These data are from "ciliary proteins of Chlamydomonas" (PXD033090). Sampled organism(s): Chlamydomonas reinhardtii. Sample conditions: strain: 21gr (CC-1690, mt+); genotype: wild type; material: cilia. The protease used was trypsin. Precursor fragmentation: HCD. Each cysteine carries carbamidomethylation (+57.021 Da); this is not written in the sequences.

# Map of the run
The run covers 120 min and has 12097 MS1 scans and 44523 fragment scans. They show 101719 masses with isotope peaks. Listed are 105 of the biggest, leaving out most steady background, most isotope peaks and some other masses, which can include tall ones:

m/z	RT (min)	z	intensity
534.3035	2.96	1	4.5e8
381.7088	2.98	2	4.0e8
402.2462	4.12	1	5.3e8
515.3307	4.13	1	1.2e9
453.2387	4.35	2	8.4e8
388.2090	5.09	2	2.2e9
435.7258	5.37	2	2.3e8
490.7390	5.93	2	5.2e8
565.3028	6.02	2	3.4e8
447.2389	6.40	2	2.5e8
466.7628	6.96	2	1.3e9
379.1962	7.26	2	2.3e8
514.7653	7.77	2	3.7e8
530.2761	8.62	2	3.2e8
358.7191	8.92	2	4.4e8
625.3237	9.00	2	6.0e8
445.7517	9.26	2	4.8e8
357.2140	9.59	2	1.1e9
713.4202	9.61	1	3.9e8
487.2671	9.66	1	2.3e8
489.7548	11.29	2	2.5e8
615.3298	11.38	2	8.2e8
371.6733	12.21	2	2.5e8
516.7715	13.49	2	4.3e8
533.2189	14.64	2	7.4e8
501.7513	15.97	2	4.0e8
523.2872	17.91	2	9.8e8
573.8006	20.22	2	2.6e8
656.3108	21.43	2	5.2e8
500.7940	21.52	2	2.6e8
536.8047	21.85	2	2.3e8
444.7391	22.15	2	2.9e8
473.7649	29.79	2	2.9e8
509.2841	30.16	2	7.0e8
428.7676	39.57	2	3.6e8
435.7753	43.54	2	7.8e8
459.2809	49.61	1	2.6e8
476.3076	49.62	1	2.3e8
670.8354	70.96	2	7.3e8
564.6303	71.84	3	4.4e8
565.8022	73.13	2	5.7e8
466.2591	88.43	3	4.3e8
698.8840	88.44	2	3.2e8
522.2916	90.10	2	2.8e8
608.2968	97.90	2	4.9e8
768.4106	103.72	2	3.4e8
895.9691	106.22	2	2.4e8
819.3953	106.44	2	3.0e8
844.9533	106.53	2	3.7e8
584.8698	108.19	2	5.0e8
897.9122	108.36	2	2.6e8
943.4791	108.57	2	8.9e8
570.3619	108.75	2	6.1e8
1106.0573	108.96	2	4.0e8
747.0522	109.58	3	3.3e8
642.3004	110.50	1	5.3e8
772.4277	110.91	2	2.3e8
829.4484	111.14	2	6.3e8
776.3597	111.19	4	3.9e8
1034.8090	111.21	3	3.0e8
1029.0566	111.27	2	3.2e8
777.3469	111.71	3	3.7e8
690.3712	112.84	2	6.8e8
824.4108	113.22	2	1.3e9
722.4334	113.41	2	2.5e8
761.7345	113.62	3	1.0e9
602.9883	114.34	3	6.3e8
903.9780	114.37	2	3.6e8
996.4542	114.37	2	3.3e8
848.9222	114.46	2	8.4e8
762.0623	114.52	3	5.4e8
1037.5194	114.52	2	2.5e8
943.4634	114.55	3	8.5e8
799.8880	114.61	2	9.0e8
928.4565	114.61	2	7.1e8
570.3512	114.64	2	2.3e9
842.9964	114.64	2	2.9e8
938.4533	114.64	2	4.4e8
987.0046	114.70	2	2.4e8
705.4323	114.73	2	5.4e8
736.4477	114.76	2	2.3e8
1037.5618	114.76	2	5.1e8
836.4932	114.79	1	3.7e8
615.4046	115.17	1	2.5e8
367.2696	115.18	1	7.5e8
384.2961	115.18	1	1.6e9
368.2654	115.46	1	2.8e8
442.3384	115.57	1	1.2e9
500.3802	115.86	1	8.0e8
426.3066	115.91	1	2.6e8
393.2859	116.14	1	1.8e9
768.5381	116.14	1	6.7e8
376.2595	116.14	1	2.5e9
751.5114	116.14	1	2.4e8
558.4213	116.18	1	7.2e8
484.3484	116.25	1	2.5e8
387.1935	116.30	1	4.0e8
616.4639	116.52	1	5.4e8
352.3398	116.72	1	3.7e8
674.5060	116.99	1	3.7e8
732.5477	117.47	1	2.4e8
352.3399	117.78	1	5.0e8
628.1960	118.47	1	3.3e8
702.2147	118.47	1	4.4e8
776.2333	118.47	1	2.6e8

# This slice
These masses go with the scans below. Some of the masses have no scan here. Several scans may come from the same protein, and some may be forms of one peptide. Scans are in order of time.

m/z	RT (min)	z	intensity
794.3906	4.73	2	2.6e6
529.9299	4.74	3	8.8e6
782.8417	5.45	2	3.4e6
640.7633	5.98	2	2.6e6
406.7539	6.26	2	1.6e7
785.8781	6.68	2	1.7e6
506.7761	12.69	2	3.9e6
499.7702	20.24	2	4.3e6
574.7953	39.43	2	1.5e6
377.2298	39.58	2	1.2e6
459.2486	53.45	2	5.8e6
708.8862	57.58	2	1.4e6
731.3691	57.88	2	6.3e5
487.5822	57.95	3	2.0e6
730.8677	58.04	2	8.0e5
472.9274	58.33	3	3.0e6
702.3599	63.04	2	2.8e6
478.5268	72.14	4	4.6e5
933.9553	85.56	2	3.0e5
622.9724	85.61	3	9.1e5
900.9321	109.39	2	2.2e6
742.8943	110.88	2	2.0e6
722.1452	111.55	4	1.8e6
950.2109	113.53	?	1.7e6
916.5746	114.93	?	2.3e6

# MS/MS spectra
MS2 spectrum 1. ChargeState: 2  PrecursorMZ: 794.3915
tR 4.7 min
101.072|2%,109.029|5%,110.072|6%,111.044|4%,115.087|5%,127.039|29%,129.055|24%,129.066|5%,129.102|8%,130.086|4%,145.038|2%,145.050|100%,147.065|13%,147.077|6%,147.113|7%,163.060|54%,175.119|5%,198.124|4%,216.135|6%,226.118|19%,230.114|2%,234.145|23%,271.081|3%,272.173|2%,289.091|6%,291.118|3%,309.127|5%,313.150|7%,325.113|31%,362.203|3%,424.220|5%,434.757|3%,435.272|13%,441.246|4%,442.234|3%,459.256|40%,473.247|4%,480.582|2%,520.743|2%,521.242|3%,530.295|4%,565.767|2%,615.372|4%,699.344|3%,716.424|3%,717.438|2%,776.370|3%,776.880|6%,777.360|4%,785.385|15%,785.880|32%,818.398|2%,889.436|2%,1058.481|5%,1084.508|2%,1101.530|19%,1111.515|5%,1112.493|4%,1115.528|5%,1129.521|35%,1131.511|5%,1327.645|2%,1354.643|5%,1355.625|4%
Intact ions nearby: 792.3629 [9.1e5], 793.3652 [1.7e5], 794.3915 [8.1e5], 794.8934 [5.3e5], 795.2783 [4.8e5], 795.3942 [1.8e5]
Peptide: QTSRPEAGSGSAPQSK [firm]
Annotation:
a1	101.072
y1-H2O	129.102
y1-NH3	130.086
y1	147.113
y2-H2O	216.135
b2	230.114
y2	234.145
int PQS	313.150
y3	362.203
y4-H2O	441.246
y4-NH3	442.234
y4	459.256
b4	473.247
b11-H2O^2	520.743
b11-H2O^2 isotope	521.242
y5	530.295
b6	699.344
parent-H2O^2	785.385
parent-NH3^2	785.880
y9	818.398
y10	889.436
b11	1058.481
a12	1101.530
b12-H2O	1111.515
b12-NH3	1112.493
y12	1115.528
b12	1129.521
b14	1354.643

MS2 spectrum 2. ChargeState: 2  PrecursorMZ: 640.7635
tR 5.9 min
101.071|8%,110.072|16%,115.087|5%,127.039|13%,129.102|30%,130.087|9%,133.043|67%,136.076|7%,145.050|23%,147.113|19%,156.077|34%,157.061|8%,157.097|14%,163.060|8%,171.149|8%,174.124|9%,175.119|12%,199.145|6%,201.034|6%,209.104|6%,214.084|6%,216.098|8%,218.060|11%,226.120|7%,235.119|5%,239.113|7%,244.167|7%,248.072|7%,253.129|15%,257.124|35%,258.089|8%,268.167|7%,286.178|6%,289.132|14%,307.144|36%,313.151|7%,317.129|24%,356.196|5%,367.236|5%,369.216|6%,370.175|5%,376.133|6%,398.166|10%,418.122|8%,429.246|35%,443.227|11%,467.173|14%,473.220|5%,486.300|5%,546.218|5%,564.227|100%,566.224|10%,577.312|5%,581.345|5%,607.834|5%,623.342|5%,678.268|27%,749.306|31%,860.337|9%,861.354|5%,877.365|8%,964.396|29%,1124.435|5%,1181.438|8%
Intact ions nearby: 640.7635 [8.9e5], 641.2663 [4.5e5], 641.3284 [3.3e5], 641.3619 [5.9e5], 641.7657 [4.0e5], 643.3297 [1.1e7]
Peptide: VGCSQANPCCK [firm]
Annotation:
imm Q	101.071
a2	129.102
y1-NH3	130.087
imm C(cam)	133.043
y1	147.113
b2	157.097
int SQ	216.098
int GC	218.060
int CS	248.072
int PC	258.089
a3	289.132
y2	307.144
b3	317.129
int PCC	418.122
y3	467.173
y4-H2O	546.218
y4	564.227
y5	678.268
y6	749.306
y7-NH3	860.337
y7	877.365
y8	964.396
y9	1124.435
y10	1181.438

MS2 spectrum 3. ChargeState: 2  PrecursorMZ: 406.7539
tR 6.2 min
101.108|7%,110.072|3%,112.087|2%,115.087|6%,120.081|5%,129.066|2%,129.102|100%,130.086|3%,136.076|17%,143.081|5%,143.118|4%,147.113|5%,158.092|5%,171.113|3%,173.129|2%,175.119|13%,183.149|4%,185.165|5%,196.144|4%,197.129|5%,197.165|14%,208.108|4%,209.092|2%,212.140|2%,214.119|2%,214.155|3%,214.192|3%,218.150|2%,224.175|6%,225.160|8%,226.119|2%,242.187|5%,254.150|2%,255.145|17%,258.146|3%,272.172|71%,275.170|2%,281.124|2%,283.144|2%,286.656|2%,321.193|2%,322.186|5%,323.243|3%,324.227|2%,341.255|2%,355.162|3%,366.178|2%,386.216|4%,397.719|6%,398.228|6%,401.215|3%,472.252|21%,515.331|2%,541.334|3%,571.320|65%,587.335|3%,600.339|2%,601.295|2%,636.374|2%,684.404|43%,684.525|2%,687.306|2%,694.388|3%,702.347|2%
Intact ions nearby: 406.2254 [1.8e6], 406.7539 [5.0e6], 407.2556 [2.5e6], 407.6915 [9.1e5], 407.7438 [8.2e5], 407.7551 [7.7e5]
Peptide: KLVAEPR [firm]
Annotation:
a1	101.108
imm R-NH3	112.087
int VA-CO	143.118
y1-NH3	158.092
int VA	171.113
y1	175.119
a2	214.192
b2-H2O	224.175
b2-NH3	225.160
b2	242.187
y2-NH3	255.145
y2	272.172
b3-H2O	323.243
b3-NH3	324.227
b3	341.255
y3	401.215
y4	472.252
b5	541.334
y5	571.320
y6	684.404

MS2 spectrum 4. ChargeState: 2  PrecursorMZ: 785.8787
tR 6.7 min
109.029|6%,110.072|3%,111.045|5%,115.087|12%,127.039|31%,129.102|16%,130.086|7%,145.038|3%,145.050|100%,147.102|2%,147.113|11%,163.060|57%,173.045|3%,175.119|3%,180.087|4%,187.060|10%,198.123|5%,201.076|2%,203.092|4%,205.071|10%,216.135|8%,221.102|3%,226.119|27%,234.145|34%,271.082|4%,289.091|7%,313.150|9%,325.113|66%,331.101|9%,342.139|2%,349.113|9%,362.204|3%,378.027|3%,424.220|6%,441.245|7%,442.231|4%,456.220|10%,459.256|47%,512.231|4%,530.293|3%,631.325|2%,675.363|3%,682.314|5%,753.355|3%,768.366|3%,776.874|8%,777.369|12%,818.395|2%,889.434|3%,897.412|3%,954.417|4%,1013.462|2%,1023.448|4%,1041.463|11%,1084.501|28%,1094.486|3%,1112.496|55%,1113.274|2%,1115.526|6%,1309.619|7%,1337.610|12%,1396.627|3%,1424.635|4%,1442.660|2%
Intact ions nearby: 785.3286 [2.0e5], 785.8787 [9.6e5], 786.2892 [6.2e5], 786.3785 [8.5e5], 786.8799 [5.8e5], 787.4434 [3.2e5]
Against scan 1, the neutral mass is about 17.03 Da lighter. The peaks in common include scan 1's y1, y2, y3, y4, y5, y9, y10 and y12. Shifted by that mass: that scan's b4 to 456.220, b6 to 682.314, b11 to 1041.463, b12 to 1112.496, b14 to 1337.610.
Peptide: [-17.0265]-QTSRPEAGSGSAPQSK [firm]
Annotation:
y1-H2O	129.102
y1-NH3	130.086
y1	147.113
y2-H2O	216.135
y2	234.145
int PQS	313.150
y3	362.204
y4-H2O	441.245
y4-NH3	442.231
b4	456.220
y4	459.256
b11-H2O^2	512.231
y5	530.293
b6	682.314
b7	753.355
parent-H2O^2	776.874
parent-NH3^2	777.369
y9	818.395
y10	889.434
b9	897.412
b10	954.417
a11	1013.462
b11-H2O	1023.448
b11	1041.463
a12	1084.501
b12-H2O	1094.486
b12	1112.496
y12	1115.526
a14	1309.619
b14	1337.610
b15	1424.635

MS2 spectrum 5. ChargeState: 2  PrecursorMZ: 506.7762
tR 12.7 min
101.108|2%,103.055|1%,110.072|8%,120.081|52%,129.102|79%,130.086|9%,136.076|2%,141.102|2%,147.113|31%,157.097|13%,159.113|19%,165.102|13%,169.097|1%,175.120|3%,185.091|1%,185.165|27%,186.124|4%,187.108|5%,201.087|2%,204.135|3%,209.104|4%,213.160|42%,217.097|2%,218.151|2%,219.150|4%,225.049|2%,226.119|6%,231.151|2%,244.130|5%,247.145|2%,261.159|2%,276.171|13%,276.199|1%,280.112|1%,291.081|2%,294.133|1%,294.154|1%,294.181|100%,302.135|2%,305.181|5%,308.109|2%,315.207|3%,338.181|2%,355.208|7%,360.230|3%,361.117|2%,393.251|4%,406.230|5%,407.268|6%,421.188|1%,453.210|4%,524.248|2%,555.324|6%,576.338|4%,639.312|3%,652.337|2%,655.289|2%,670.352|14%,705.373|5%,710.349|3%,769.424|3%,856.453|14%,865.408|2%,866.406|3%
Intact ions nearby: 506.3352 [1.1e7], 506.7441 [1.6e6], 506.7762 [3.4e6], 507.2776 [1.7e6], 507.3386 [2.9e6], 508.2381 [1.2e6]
Peptide: GVSVDSLHAK [firm]
Annotation:
imm K	101.108
imm H	110.072
a2	129.102
y1-NH3	130.086
y1	147.113
b2	157.097
y2	218.151
b3-H2O	226.119
b3	244.130
int SVD	302.135
y3-NH3	338.181
y3	355.208
int DSLH	453.210
y5	555.324
y6-H2O	652.337
y6	670.352
y7	769.424
y8	856.453

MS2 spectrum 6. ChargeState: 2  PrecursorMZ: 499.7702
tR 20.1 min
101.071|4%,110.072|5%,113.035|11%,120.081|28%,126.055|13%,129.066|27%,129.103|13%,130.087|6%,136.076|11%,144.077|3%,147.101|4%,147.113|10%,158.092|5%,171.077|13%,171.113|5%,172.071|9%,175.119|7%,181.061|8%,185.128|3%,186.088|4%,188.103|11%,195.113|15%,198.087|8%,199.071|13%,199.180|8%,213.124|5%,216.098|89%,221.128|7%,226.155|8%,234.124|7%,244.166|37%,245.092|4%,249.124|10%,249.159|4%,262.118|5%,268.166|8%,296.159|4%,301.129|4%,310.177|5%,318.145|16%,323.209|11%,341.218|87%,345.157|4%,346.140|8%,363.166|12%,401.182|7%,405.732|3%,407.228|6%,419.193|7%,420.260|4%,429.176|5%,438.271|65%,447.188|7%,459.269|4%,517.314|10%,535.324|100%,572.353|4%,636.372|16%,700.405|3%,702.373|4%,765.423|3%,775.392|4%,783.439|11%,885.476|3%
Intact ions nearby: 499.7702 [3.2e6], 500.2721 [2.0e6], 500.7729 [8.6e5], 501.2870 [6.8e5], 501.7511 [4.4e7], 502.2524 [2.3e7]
Peptide: TNFTPPPPK [firm]
Annotation:
imm F	120.081
y1-H2O	129.103
y1-NH3	130.087
y1	147.113
a2	188.103
int PP	195.113
b2-H2O	198.087
b2-NH3	199.071
b2	216.098
int FT-CO	221.128
y2-H2O	226.155
int NF-CO	234.124
y2	244.166
int FT	249.124
int NF	262.118
y5^2	268.166
int TPP	296.159
y6-NH3^2	310.177
y3-H2O	323.209
y3	341.218
b3-H2O	345.157
b3-NH3	346.140
b3	363.166
y4-H2O	420.260
y4	438.271
b4-NH3	447.188
y5	535.324
y6	636.372
y7-H2O	765.423
y7	783.439

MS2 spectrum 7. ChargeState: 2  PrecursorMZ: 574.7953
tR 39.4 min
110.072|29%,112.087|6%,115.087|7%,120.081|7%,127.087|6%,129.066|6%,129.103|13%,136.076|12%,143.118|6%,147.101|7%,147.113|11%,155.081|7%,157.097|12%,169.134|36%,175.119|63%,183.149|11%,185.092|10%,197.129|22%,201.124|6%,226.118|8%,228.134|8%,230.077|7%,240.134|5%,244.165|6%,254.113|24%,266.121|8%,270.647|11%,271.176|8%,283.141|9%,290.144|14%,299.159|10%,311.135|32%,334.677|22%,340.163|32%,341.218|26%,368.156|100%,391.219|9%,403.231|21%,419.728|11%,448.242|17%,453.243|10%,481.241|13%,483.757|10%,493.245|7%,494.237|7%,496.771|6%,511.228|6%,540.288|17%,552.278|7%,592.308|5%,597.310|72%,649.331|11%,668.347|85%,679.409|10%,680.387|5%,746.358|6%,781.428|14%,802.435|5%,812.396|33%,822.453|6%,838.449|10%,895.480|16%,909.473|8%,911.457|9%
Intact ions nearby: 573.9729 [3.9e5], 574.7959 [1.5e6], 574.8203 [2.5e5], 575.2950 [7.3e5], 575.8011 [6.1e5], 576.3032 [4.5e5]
Peptide: [-17.0265]-QAAGGLAGHLDR [firm]
Annotation:
imm H	110.072
imm R-NH3	112.087
int AG	129.066
a2	155.081
y1	175.119
a3	226.118
int GGL	228.134
b3	254.113
a4	283.141
y2	290.144
b4	311.135
y6^2	334.677
a5	340.163
b5	368.156
y7^2	391.219
y3	403.231
y8^2	419.728
y9^2	448.242
a6	453.243
b6	481.241
y10^2	483.757
y4	540.288
b7	552.278
y5	597.310
y6	668.347
b9	746.358
y7	781.428
y8	838.449
y9	895.480

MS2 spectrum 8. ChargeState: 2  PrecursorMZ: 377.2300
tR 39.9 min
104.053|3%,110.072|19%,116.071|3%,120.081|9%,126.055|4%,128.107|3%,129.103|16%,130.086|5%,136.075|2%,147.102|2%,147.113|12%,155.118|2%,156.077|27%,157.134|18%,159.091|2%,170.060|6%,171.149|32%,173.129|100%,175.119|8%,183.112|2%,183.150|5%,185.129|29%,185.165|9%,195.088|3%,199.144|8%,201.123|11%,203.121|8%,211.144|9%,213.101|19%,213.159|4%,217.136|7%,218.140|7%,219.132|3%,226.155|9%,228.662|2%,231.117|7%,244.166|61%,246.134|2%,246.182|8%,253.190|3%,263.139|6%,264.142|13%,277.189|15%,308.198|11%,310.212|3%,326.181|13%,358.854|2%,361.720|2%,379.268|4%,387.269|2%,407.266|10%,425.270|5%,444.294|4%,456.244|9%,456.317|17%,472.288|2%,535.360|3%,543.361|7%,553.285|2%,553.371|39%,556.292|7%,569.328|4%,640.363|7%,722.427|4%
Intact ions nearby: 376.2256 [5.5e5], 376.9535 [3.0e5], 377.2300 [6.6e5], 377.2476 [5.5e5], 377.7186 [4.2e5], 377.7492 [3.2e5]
Peptide: IALPDPK [fair] / IAIPDPK [speculative]
Annotation (best match):
y1-H2O	129.103
y1-NH3	130.086
y1	147.113
a2	157.134
b2	185.129
y2-H2O	226.155
y2	244.166
y4	456.244
y5	569.328
y6	640.363

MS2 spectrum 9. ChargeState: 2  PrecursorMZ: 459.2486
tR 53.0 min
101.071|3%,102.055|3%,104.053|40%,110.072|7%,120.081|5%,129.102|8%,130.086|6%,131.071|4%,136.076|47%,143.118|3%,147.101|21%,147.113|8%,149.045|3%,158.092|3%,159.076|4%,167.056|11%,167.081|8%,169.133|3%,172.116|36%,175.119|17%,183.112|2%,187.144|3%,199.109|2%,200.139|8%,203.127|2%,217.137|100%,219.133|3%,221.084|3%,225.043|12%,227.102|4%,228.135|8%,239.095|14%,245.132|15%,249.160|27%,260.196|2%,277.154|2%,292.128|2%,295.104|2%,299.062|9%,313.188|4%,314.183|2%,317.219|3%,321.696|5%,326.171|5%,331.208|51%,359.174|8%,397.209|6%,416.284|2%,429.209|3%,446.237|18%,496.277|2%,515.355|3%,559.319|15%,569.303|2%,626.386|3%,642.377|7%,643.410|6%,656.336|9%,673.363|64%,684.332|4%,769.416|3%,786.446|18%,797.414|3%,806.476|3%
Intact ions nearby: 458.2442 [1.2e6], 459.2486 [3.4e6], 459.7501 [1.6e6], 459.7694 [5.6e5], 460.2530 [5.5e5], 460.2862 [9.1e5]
Peptide: MINVQNAK [fair]
Annotation:
imm Q	101.071
imm M	104.053
y1-H2O	129.102
y1-NH3	130.086
y1	147.113
y2-H2O	200.139
a2	217.137
int IN	228.135
b2	245.132
y3-H2O	314.183
b3	359.174
y5	559.319
y6-NH3	656.336
y6	673.363
y7-NH3	769.416
y7	786.446

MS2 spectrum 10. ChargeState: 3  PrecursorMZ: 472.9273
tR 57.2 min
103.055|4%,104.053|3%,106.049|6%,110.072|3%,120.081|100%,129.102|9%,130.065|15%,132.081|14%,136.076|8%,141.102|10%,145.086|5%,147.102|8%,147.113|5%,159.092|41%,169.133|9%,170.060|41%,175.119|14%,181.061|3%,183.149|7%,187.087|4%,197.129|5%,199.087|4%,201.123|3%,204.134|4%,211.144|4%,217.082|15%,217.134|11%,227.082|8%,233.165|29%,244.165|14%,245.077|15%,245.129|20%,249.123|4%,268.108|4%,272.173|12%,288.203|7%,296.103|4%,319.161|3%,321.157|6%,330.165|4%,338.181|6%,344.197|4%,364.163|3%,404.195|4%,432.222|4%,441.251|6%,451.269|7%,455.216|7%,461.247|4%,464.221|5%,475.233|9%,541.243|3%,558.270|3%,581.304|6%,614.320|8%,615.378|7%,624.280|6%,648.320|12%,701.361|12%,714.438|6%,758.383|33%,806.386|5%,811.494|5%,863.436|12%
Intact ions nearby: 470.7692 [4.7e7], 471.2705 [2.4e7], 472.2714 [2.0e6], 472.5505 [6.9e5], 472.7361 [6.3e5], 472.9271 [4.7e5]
Peptide: IPPFVPANPHEAK [good]
Annotation:
imm H	110.072
imm F	120.081
y1-H2O	129.102
y1	147.113
a2	183.149
y2-NH3	201.123
b2	211.144
y3-NH3	330.165
int PFV	344.197
int PHE	364.163
y8^2	432.222
int PPFV	441.251
y5	581.304
y8	863.436

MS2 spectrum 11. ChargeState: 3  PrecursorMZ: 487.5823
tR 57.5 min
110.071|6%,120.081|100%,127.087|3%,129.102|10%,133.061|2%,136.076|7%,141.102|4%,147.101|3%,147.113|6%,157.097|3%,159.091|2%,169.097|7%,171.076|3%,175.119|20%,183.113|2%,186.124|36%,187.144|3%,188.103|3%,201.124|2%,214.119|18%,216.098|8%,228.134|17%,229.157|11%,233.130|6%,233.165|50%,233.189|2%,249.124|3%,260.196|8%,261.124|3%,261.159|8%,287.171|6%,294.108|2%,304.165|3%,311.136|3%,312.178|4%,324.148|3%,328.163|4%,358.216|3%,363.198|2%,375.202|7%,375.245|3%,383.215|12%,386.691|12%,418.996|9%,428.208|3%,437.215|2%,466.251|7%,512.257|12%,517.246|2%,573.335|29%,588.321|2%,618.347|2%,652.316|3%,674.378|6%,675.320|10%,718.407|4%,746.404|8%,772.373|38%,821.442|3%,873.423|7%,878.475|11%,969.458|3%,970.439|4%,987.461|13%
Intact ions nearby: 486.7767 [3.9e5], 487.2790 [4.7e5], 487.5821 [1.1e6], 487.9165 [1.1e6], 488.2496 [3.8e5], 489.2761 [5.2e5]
Peptide: FINVNTPYEAHR [firm]
Annotation:
imm H	110.071
imm F	120.081
imm Y	136.076
y1	175.119
int NV-CO	186.124
int NT-CO	188.103
int NV	214.119
int NT	216.098
int IN	228.134
int PY-CO	233.130
a2	233.165
int PY	261.124
b2	261.159
y2	312.178
int NVN	328.163
b3	375.202
y3	383.215
y6^2	386.691
y7-H2O^2	428.208
y7^2	437.215
y4	512.257
y5	675.320
y6	772.373
y7	873.423
y8-H2O	969.458
y8-NH3	970.439
y8	987.461

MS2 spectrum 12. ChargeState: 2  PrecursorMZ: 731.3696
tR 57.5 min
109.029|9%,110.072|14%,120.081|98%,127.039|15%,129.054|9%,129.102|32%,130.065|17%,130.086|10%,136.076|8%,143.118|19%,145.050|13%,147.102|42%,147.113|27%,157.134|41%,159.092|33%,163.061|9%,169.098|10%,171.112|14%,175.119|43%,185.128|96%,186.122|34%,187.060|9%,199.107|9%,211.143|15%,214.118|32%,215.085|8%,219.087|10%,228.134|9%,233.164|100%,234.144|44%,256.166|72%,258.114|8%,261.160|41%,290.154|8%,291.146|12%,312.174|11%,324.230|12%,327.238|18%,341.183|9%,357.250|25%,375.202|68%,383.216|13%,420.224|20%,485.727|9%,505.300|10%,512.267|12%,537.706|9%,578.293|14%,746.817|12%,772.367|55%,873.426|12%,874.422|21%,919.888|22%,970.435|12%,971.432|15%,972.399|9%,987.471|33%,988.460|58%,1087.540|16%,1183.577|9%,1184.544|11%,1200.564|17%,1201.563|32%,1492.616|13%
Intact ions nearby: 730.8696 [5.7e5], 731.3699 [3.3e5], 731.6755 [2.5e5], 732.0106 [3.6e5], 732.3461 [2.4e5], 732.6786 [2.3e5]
Peptide: FINVNTPYEAHR selected as M+1 [good]
Annotation:
imm H	110.072
imm F	120.081
imm Y	136.076
y1	175.119
a2	233.164
b2	261.160
y2	312.174
b3	375.202
y3	383.216
y8-NH3^2	485.727
y4	512.267
y6	772.367
y7	873.426
y7 isotope	874.422
y8-NH3	970.435
y8-NH3 isotope	971.432
y8	987.471
y10	1200.564
y10 isotope	1201.563

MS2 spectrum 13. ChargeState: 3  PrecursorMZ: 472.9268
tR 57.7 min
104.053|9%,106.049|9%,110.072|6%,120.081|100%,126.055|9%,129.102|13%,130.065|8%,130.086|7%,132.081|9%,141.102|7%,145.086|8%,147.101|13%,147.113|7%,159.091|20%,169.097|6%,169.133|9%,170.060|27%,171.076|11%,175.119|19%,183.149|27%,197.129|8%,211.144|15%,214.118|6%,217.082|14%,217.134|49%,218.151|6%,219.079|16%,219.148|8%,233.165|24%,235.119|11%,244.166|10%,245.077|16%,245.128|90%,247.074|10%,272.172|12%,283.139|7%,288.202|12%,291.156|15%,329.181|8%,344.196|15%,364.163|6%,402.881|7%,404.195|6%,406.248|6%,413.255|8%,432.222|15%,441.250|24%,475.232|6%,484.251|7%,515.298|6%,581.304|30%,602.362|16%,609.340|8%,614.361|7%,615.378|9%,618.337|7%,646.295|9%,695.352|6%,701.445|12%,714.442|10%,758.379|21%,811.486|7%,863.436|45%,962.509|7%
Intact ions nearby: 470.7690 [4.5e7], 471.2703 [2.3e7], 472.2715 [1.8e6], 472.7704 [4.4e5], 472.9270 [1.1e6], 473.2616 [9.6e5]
The same precursor as scan 10. Recurring here: scan 10's b2, y1, y5, y8 and y8^2.
Peptide: IPPFVPANPHEAK [firm]
Annotation:
imm H	110.072
imm F	120.081
y1-H2O	129.102
y1-NH3	130.086
y1	147.113
a2	183.149
b2	211.144
y2	218.151
int PAN	283.139
y5^2	291.156
y3-H2O	329.181
int PFV	344.196
int PHE	364.163
y11^3	402.881
y8^2	432.222
int PPFV	441.250
y4	484.251
y5	581.304
int PPFVPA	609.340
int PANPHE	646.295
y6	695.352
y8	863.436
y9	962.509

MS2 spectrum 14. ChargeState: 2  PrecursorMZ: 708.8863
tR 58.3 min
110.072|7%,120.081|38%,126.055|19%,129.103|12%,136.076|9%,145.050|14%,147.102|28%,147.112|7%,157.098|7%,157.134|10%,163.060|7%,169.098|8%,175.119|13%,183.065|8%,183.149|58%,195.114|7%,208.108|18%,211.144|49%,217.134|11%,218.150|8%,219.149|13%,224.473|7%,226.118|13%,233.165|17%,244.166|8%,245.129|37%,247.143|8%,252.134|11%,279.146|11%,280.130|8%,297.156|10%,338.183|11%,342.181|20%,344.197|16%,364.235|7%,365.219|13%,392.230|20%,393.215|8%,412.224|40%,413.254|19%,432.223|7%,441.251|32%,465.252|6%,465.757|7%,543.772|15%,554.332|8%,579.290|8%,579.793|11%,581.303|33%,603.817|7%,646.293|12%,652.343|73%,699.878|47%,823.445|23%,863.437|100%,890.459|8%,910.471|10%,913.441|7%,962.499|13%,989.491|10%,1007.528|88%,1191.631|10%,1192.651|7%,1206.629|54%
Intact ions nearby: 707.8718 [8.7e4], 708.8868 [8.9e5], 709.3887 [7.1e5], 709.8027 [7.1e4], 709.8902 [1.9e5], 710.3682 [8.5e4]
The same neutral mass as scan 13, in a different charge state. The peaks in common include that scan's b2, y1, y2, y5, y8, y8^2 and y9.
Peptide: IPPFVPANPHEAK [firm]
Annotation:
imm H	110.072
imm F	120.081
y1-H2O	129.103
y1	147.112
int PA	169.098
a2	183.149
int PP	195.114
b2	211.144
int PF-CO	217.134
y2	218.150
int FV-CO	219.149
int PF	245.129
int FV	247.143
int PPF	342.181
int PFV	344.197
y8^2	432.223
int PPFV	441.251
b5	554.332
y5	581.303
y11^2	603.817
int PANPHE	646.293
y12^2	652.343
parent-H2O^2	699.878
y8	863.437
y9	962.499
y11	1206.629

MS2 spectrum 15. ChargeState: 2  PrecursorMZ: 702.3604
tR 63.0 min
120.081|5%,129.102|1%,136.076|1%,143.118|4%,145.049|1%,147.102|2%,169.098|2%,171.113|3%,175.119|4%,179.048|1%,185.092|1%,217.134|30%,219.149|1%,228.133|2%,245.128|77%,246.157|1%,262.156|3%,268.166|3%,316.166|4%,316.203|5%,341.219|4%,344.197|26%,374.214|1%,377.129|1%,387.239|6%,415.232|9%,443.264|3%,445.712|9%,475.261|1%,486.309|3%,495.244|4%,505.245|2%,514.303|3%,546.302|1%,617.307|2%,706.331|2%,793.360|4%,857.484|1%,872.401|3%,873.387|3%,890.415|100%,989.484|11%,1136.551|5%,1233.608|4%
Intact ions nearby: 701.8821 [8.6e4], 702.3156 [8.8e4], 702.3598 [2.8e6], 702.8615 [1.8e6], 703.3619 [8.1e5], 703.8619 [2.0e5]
Peptide: VAPFVPSCATQAR [firm]
Annotation:
imm F	120.081
a2	143.118
int AP	169.098
b2	171.113
y1	175.119
int PS	185.092
int PF-CO	217.134
int PF	245.128
y2	246.157
b3	268.166
int APF	316.166
int PFV	344.197
y3	374.214
a4	387.239
b4	415.232
y8^2	445.712
y4	475.261
a5	486.309
y9^2	495.244
b5	514.303
y5	546.302
y11^2	617.307
y6	706.331
y7	793.360
y8-H2O	872.401
y8-NH3	873.387
y8	890.415
y9	989.484
y10	1136.551
y11	1233.608

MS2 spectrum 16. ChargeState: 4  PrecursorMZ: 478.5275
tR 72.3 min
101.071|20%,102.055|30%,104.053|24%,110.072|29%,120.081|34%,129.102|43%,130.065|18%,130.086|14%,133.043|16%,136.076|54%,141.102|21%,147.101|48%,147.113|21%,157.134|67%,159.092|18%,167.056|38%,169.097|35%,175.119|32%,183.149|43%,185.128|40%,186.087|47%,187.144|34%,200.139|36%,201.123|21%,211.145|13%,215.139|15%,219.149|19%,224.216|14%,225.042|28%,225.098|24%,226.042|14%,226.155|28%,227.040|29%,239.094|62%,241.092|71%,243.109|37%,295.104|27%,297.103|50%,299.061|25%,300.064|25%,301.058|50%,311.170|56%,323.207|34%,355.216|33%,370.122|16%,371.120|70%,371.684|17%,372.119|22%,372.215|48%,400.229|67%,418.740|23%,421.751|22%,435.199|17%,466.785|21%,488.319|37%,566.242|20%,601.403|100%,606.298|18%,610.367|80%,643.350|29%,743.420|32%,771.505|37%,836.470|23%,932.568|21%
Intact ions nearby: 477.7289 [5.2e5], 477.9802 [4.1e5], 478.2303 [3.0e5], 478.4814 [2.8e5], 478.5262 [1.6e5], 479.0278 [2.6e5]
Peptide: LANITLHSEPPKPLPAGR [good]
Annotation:
imm E	102.055
imm H	110.072
a2	157.134
y1	175.119
b2	185.128
y4	400.229
y9^2	466.785
y6	610.367
y12^2	643.350
y9	932.568

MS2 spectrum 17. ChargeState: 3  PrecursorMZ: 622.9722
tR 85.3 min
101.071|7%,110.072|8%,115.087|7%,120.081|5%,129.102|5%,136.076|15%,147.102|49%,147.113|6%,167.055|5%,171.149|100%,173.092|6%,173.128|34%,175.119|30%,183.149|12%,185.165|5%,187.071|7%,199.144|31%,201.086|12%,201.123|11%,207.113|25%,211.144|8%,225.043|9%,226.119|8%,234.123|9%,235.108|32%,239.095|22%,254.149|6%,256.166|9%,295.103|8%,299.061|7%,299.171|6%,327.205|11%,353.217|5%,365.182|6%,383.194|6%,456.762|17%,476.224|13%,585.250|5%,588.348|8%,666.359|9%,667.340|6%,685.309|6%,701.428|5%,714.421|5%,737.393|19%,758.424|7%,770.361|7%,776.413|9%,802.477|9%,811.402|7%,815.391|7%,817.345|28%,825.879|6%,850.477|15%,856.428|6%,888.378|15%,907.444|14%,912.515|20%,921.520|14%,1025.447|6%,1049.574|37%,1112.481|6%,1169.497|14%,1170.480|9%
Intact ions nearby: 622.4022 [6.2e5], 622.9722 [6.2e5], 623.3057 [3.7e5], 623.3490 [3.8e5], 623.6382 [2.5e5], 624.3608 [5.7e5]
Peptide: VVEGLTVGSHAPEDWDR [firm]
Annotation:
imm H	110.072
a2	171.149
y1	175.119
b2	199.144
y3	476.224
y10^2	585.250
y12^2	685.309
y14^2	770.361
y6	817.345
y15-H2O^2	825.879
y7	888.378
y8	1025.447
y9	1112.481
y10	1169.497

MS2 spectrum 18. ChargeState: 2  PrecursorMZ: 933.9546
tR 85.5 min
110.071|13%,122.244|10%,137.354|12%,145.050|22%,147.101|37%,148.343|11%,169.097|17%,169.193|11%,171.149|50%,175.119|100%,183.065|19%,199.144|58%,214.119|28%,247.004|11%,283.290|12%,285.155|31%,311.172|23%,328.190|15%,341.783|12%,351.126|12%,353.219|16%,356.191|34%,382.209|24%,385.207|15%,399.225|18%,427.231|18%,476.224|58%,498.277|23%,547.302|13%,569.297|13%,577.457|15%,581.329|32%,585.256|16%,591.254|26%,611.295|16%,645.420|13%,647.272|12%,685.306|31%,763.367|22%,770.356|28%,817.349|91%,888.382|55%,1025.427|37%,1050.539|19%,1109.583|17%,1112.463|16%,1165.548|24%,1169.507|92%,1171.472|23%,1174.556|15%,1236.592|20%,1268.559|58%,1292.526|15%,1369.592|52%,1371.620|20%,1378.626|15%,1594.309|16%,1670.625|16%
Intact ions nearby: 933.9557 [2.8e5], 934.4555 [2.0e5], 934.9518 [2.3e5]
The same neutral mass as scan 17, in a different charge state and at about the same time. Shared peaks include that scan's y6, y7, y8, y9, y10, y10^2, y12^2 and y14^2.
Peptide: VVEGLTVGSHAPEDWDR [firm]
Annotation:
imm H	110.071
int AP	169.097
a2	171.149
y1	175.119
b2	199.144
b3	328.190
b4	385.207
int VEGL	399.225
y3	476.224
b6-H2O	581.329
y10^2	585.256
y4	591.254
y12^2	685.306
y14^2	770.356
y6	817.349
y7	888.382
y8	1025.427
b11	1050.539
y9	1112.463
y10	1169.507
y11	1268.559
y12	1369.592

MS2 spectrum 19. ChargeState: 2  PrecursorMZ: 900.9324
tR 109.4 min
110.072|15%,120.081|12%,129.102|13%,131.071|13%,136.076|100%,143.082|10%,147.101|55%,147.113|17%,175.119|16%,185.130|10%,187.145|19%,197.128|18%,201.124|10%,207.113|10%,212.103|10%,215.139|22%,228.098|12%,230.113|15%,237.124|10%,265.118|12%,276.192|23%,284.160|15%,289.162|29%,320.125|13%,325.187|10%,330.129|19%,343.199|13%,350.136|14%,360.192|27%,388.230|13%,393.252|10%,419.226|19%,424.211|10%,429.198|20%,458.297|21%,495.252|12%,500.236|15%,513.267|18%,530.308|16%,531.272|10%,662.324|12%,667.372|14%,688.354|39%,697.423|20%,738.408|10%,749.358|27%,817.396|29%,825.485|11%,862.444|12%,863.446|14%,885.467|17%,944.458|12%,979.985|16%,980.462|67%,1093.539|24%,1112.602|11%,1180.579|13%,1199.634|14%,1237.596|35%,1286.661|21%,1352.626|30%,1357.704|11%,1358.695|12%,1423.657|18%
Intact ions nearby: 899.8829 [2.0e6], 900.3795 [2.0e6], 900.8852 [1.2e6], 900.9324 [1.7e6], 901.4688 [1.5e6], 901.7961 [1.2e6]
Peptide: LTYADGSLYEGGWVGGR [firm]
Annotation:
imm Y	136.076
y1	175.119
a2	187.145
b2-H2O	197.128
int SL	201.124
b2	215.139
int TY-CO	237.124
int TY	265.118
y3	289.162
int YAD	350.136
b3-H2O	360.192
y4	388.230
y7	688.354
y8	817.396
y9	980.462
y10	1093.539
y11	1180.579
y12	1237.596
y13	1352.626
y14	1423.657

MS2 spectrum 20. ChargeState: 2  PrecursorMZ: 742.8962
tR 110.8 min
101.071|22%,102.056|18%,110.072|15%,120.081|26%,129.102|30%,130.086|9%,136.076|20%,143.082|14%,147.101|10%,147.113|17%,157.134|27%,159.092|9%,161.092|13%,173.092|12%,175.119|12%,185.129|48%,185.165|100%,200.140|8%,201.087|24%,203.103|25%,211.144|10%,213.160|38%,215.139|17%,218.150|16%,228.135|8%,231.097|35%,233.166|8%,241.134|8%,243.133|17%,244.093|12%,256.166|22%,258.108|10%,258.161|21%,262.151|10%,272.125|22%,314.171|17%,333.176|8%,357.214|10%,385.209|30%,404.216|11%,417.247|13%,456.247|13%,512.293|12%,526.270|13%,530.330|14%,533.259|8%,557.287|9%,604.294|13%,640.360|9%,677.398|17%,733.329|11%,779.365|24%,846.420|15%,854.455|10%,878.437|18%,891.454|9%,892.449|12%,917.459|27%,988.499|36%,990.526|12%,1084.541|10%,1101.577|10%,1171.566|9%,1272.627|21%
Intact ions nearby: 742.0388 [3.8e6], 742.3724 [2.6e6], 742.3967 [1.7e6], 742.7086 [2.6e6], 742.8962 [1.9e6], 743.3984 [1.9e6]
Peptide: VITSTEVDITFMK selected as M+1 [tentative]
Annotation:
imm E	102.056
imm F	120.081
y1-H2O	129.102
y1-NH3	130.086
y1	147.113
a2	185.165
b2	213.160
y4	526.270
y9-H2O^2	533.259

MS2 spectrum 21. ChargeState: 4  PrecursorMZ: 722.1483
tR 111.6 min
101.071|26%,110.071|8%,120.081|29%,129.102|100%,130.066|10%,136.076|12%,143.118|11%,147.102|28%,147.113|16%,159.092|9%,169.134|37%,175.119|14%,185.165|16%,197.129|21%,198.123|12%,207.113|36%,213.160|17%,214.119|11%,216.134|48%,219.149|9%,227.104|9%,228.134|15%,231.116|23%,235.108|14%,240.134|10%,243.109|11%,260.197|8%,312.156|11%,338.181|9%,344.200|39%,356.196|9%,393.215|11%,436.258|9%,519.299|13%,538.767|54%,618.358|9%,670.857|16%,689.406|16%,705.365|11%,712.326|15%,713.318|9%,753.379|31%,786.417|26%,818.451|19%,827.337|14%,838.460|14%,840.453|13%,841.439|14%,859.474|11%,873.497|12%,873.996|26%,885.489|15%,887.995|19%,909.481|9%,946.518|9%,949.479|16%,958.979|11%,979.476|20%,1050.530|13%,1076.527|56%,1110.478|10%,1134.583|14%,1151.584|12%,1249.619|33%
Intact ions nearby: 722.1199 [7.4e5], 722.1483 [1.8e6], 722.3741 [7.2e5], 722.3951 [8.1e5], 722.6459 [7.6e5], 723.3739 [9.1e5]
Peptide: SKPPPTPPGPVSVLVLNQPPEPGHTWR selected as M+1 [tentative]
Annotation:
imm Q	101.071
imm H	110.071
imm W	159.092
y1	175.119
b2-H2O	198.123
b2	216.134
int LNQ	356.196
b4-NH3	393.215
y9^2	538.767
y6	753.379
b9	859.474
y8	979.476
y9	1076.527

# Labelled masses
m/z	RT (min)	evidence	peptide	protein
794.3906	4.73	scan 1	QTSRPEAGSGSAPQSK	Uncharacterized protein (A8I9F3)
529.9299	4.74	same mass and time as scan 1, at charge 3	QTSRPEAGSGSAPQSK	Uncharacterized protein (A8I9F3)
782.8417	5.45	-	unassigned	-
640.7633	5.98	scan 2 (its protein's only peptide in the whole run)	VGCSQANPCCK	Pherophorin domain-containing protein (A0A2K3DFJ2) (rests on one peptide)
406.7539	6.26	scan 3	KLVAEPR	Uncharacterized protein (A8I9F3)
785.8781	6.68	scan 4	[-17.0265]-QTSRPEAGSGSAPQSK	Uncharacterized protein (A8I9F3)
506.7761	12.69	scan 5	GVSVDSLHAK	Uncharacterized protein (A8J0Z0)
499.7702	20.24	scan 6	TNFTPPPPK	Uncharacterized protein (A8I9F3)
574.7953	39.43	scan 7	[-17.0265]-QAAGGLAGHLDR	Uncharacterized protein (A8J0Z0)
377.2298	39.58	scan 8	IALPDPK (uncertain)	Uncharacterized protein (A0A2K3CU52), if the peptide is right
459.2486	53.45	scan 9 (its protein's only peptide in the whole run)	MINVQNAK (uncertain)	non-specific serine/threonine protein kinase (A0A2K3DLV0), if the peptide is right (rests on one peptide)
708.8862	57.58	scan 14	IPPFVPANPHEAK	Uncharacterized protein (A8I9F3)
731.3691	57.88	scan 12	FINVNTPYEAHR selected as M+1	Uncharacterized protein (A8I9F3)
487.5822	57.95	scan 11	FINVNTPYEAHR	Uncharacterized protein (A8I9F3)
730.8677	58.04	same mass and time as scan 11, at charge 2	FINVNTPYEAHR	Uncharacterized protein (A8I9F3)
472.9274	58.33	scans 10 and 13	IPPFVPANPHEAK	Uncharacterized protein (A8I9F3)
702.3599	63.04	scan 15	VAPFVPSCATQAR	Uncharacterized protein (A8I9F3)
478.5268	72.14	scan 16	LANITLHSEPPKPLPAGR	Uncharacterized protein (A0A2K3CU52)
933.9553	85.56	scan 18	VVEGLTVGSHAPEDWDR	Uncharacterized protein (A0A2K3CU52)
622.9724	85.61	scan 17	VVEGLTVGSHAPEDWDR	Uncharacterized protein (A0A2K3CU52)
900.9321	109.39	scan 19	LTYADGSLYEGGWVGGR	Uncharacterized protein (A0A2K3CU52)
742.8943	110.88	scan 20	VITSTEVDITFMK selected as M+1 (only a guess)	Uncharacterized protein (A8J0Z0), if the peptide is right
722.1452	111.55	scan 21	SKPPPTPPGPVSVLVLNQPPEPGHTWR selected as M+1 (uncertain)	Uncharacterized protein (A0A2K3CU52), if the peptide is right
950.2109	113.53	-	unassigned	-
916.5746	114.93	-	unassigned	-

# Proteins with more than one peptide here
- Scans 1, 3, 4, 6, 10, 11, 12, 13, 14 and 15: 6 peptides of Uncharacterized protein (CHLRE_02g092800v5, A8I9F3). These scans cover residues 55-61, 66-74, 82-94, 105-116, 131-143 and 167-182 of its 185 residues.
- Scans 5 and 7: 2 peptides of Uncharacterized protein (CHLRE_02g147100v5, A8J0Z0). These scans cover residues 81-90 and 130-141 of its 151 residues. Scan 20 may belong here too.
- Scans 16, 17, 18 and 19: 3 peptides of Uncharacterized protein (CHLRE_16g688650v5, A0A2K3CU52). These scans cover residues 159-175, 338-355 and 412-428 of its 470 residues. Scans 8 and 21 may belong here too.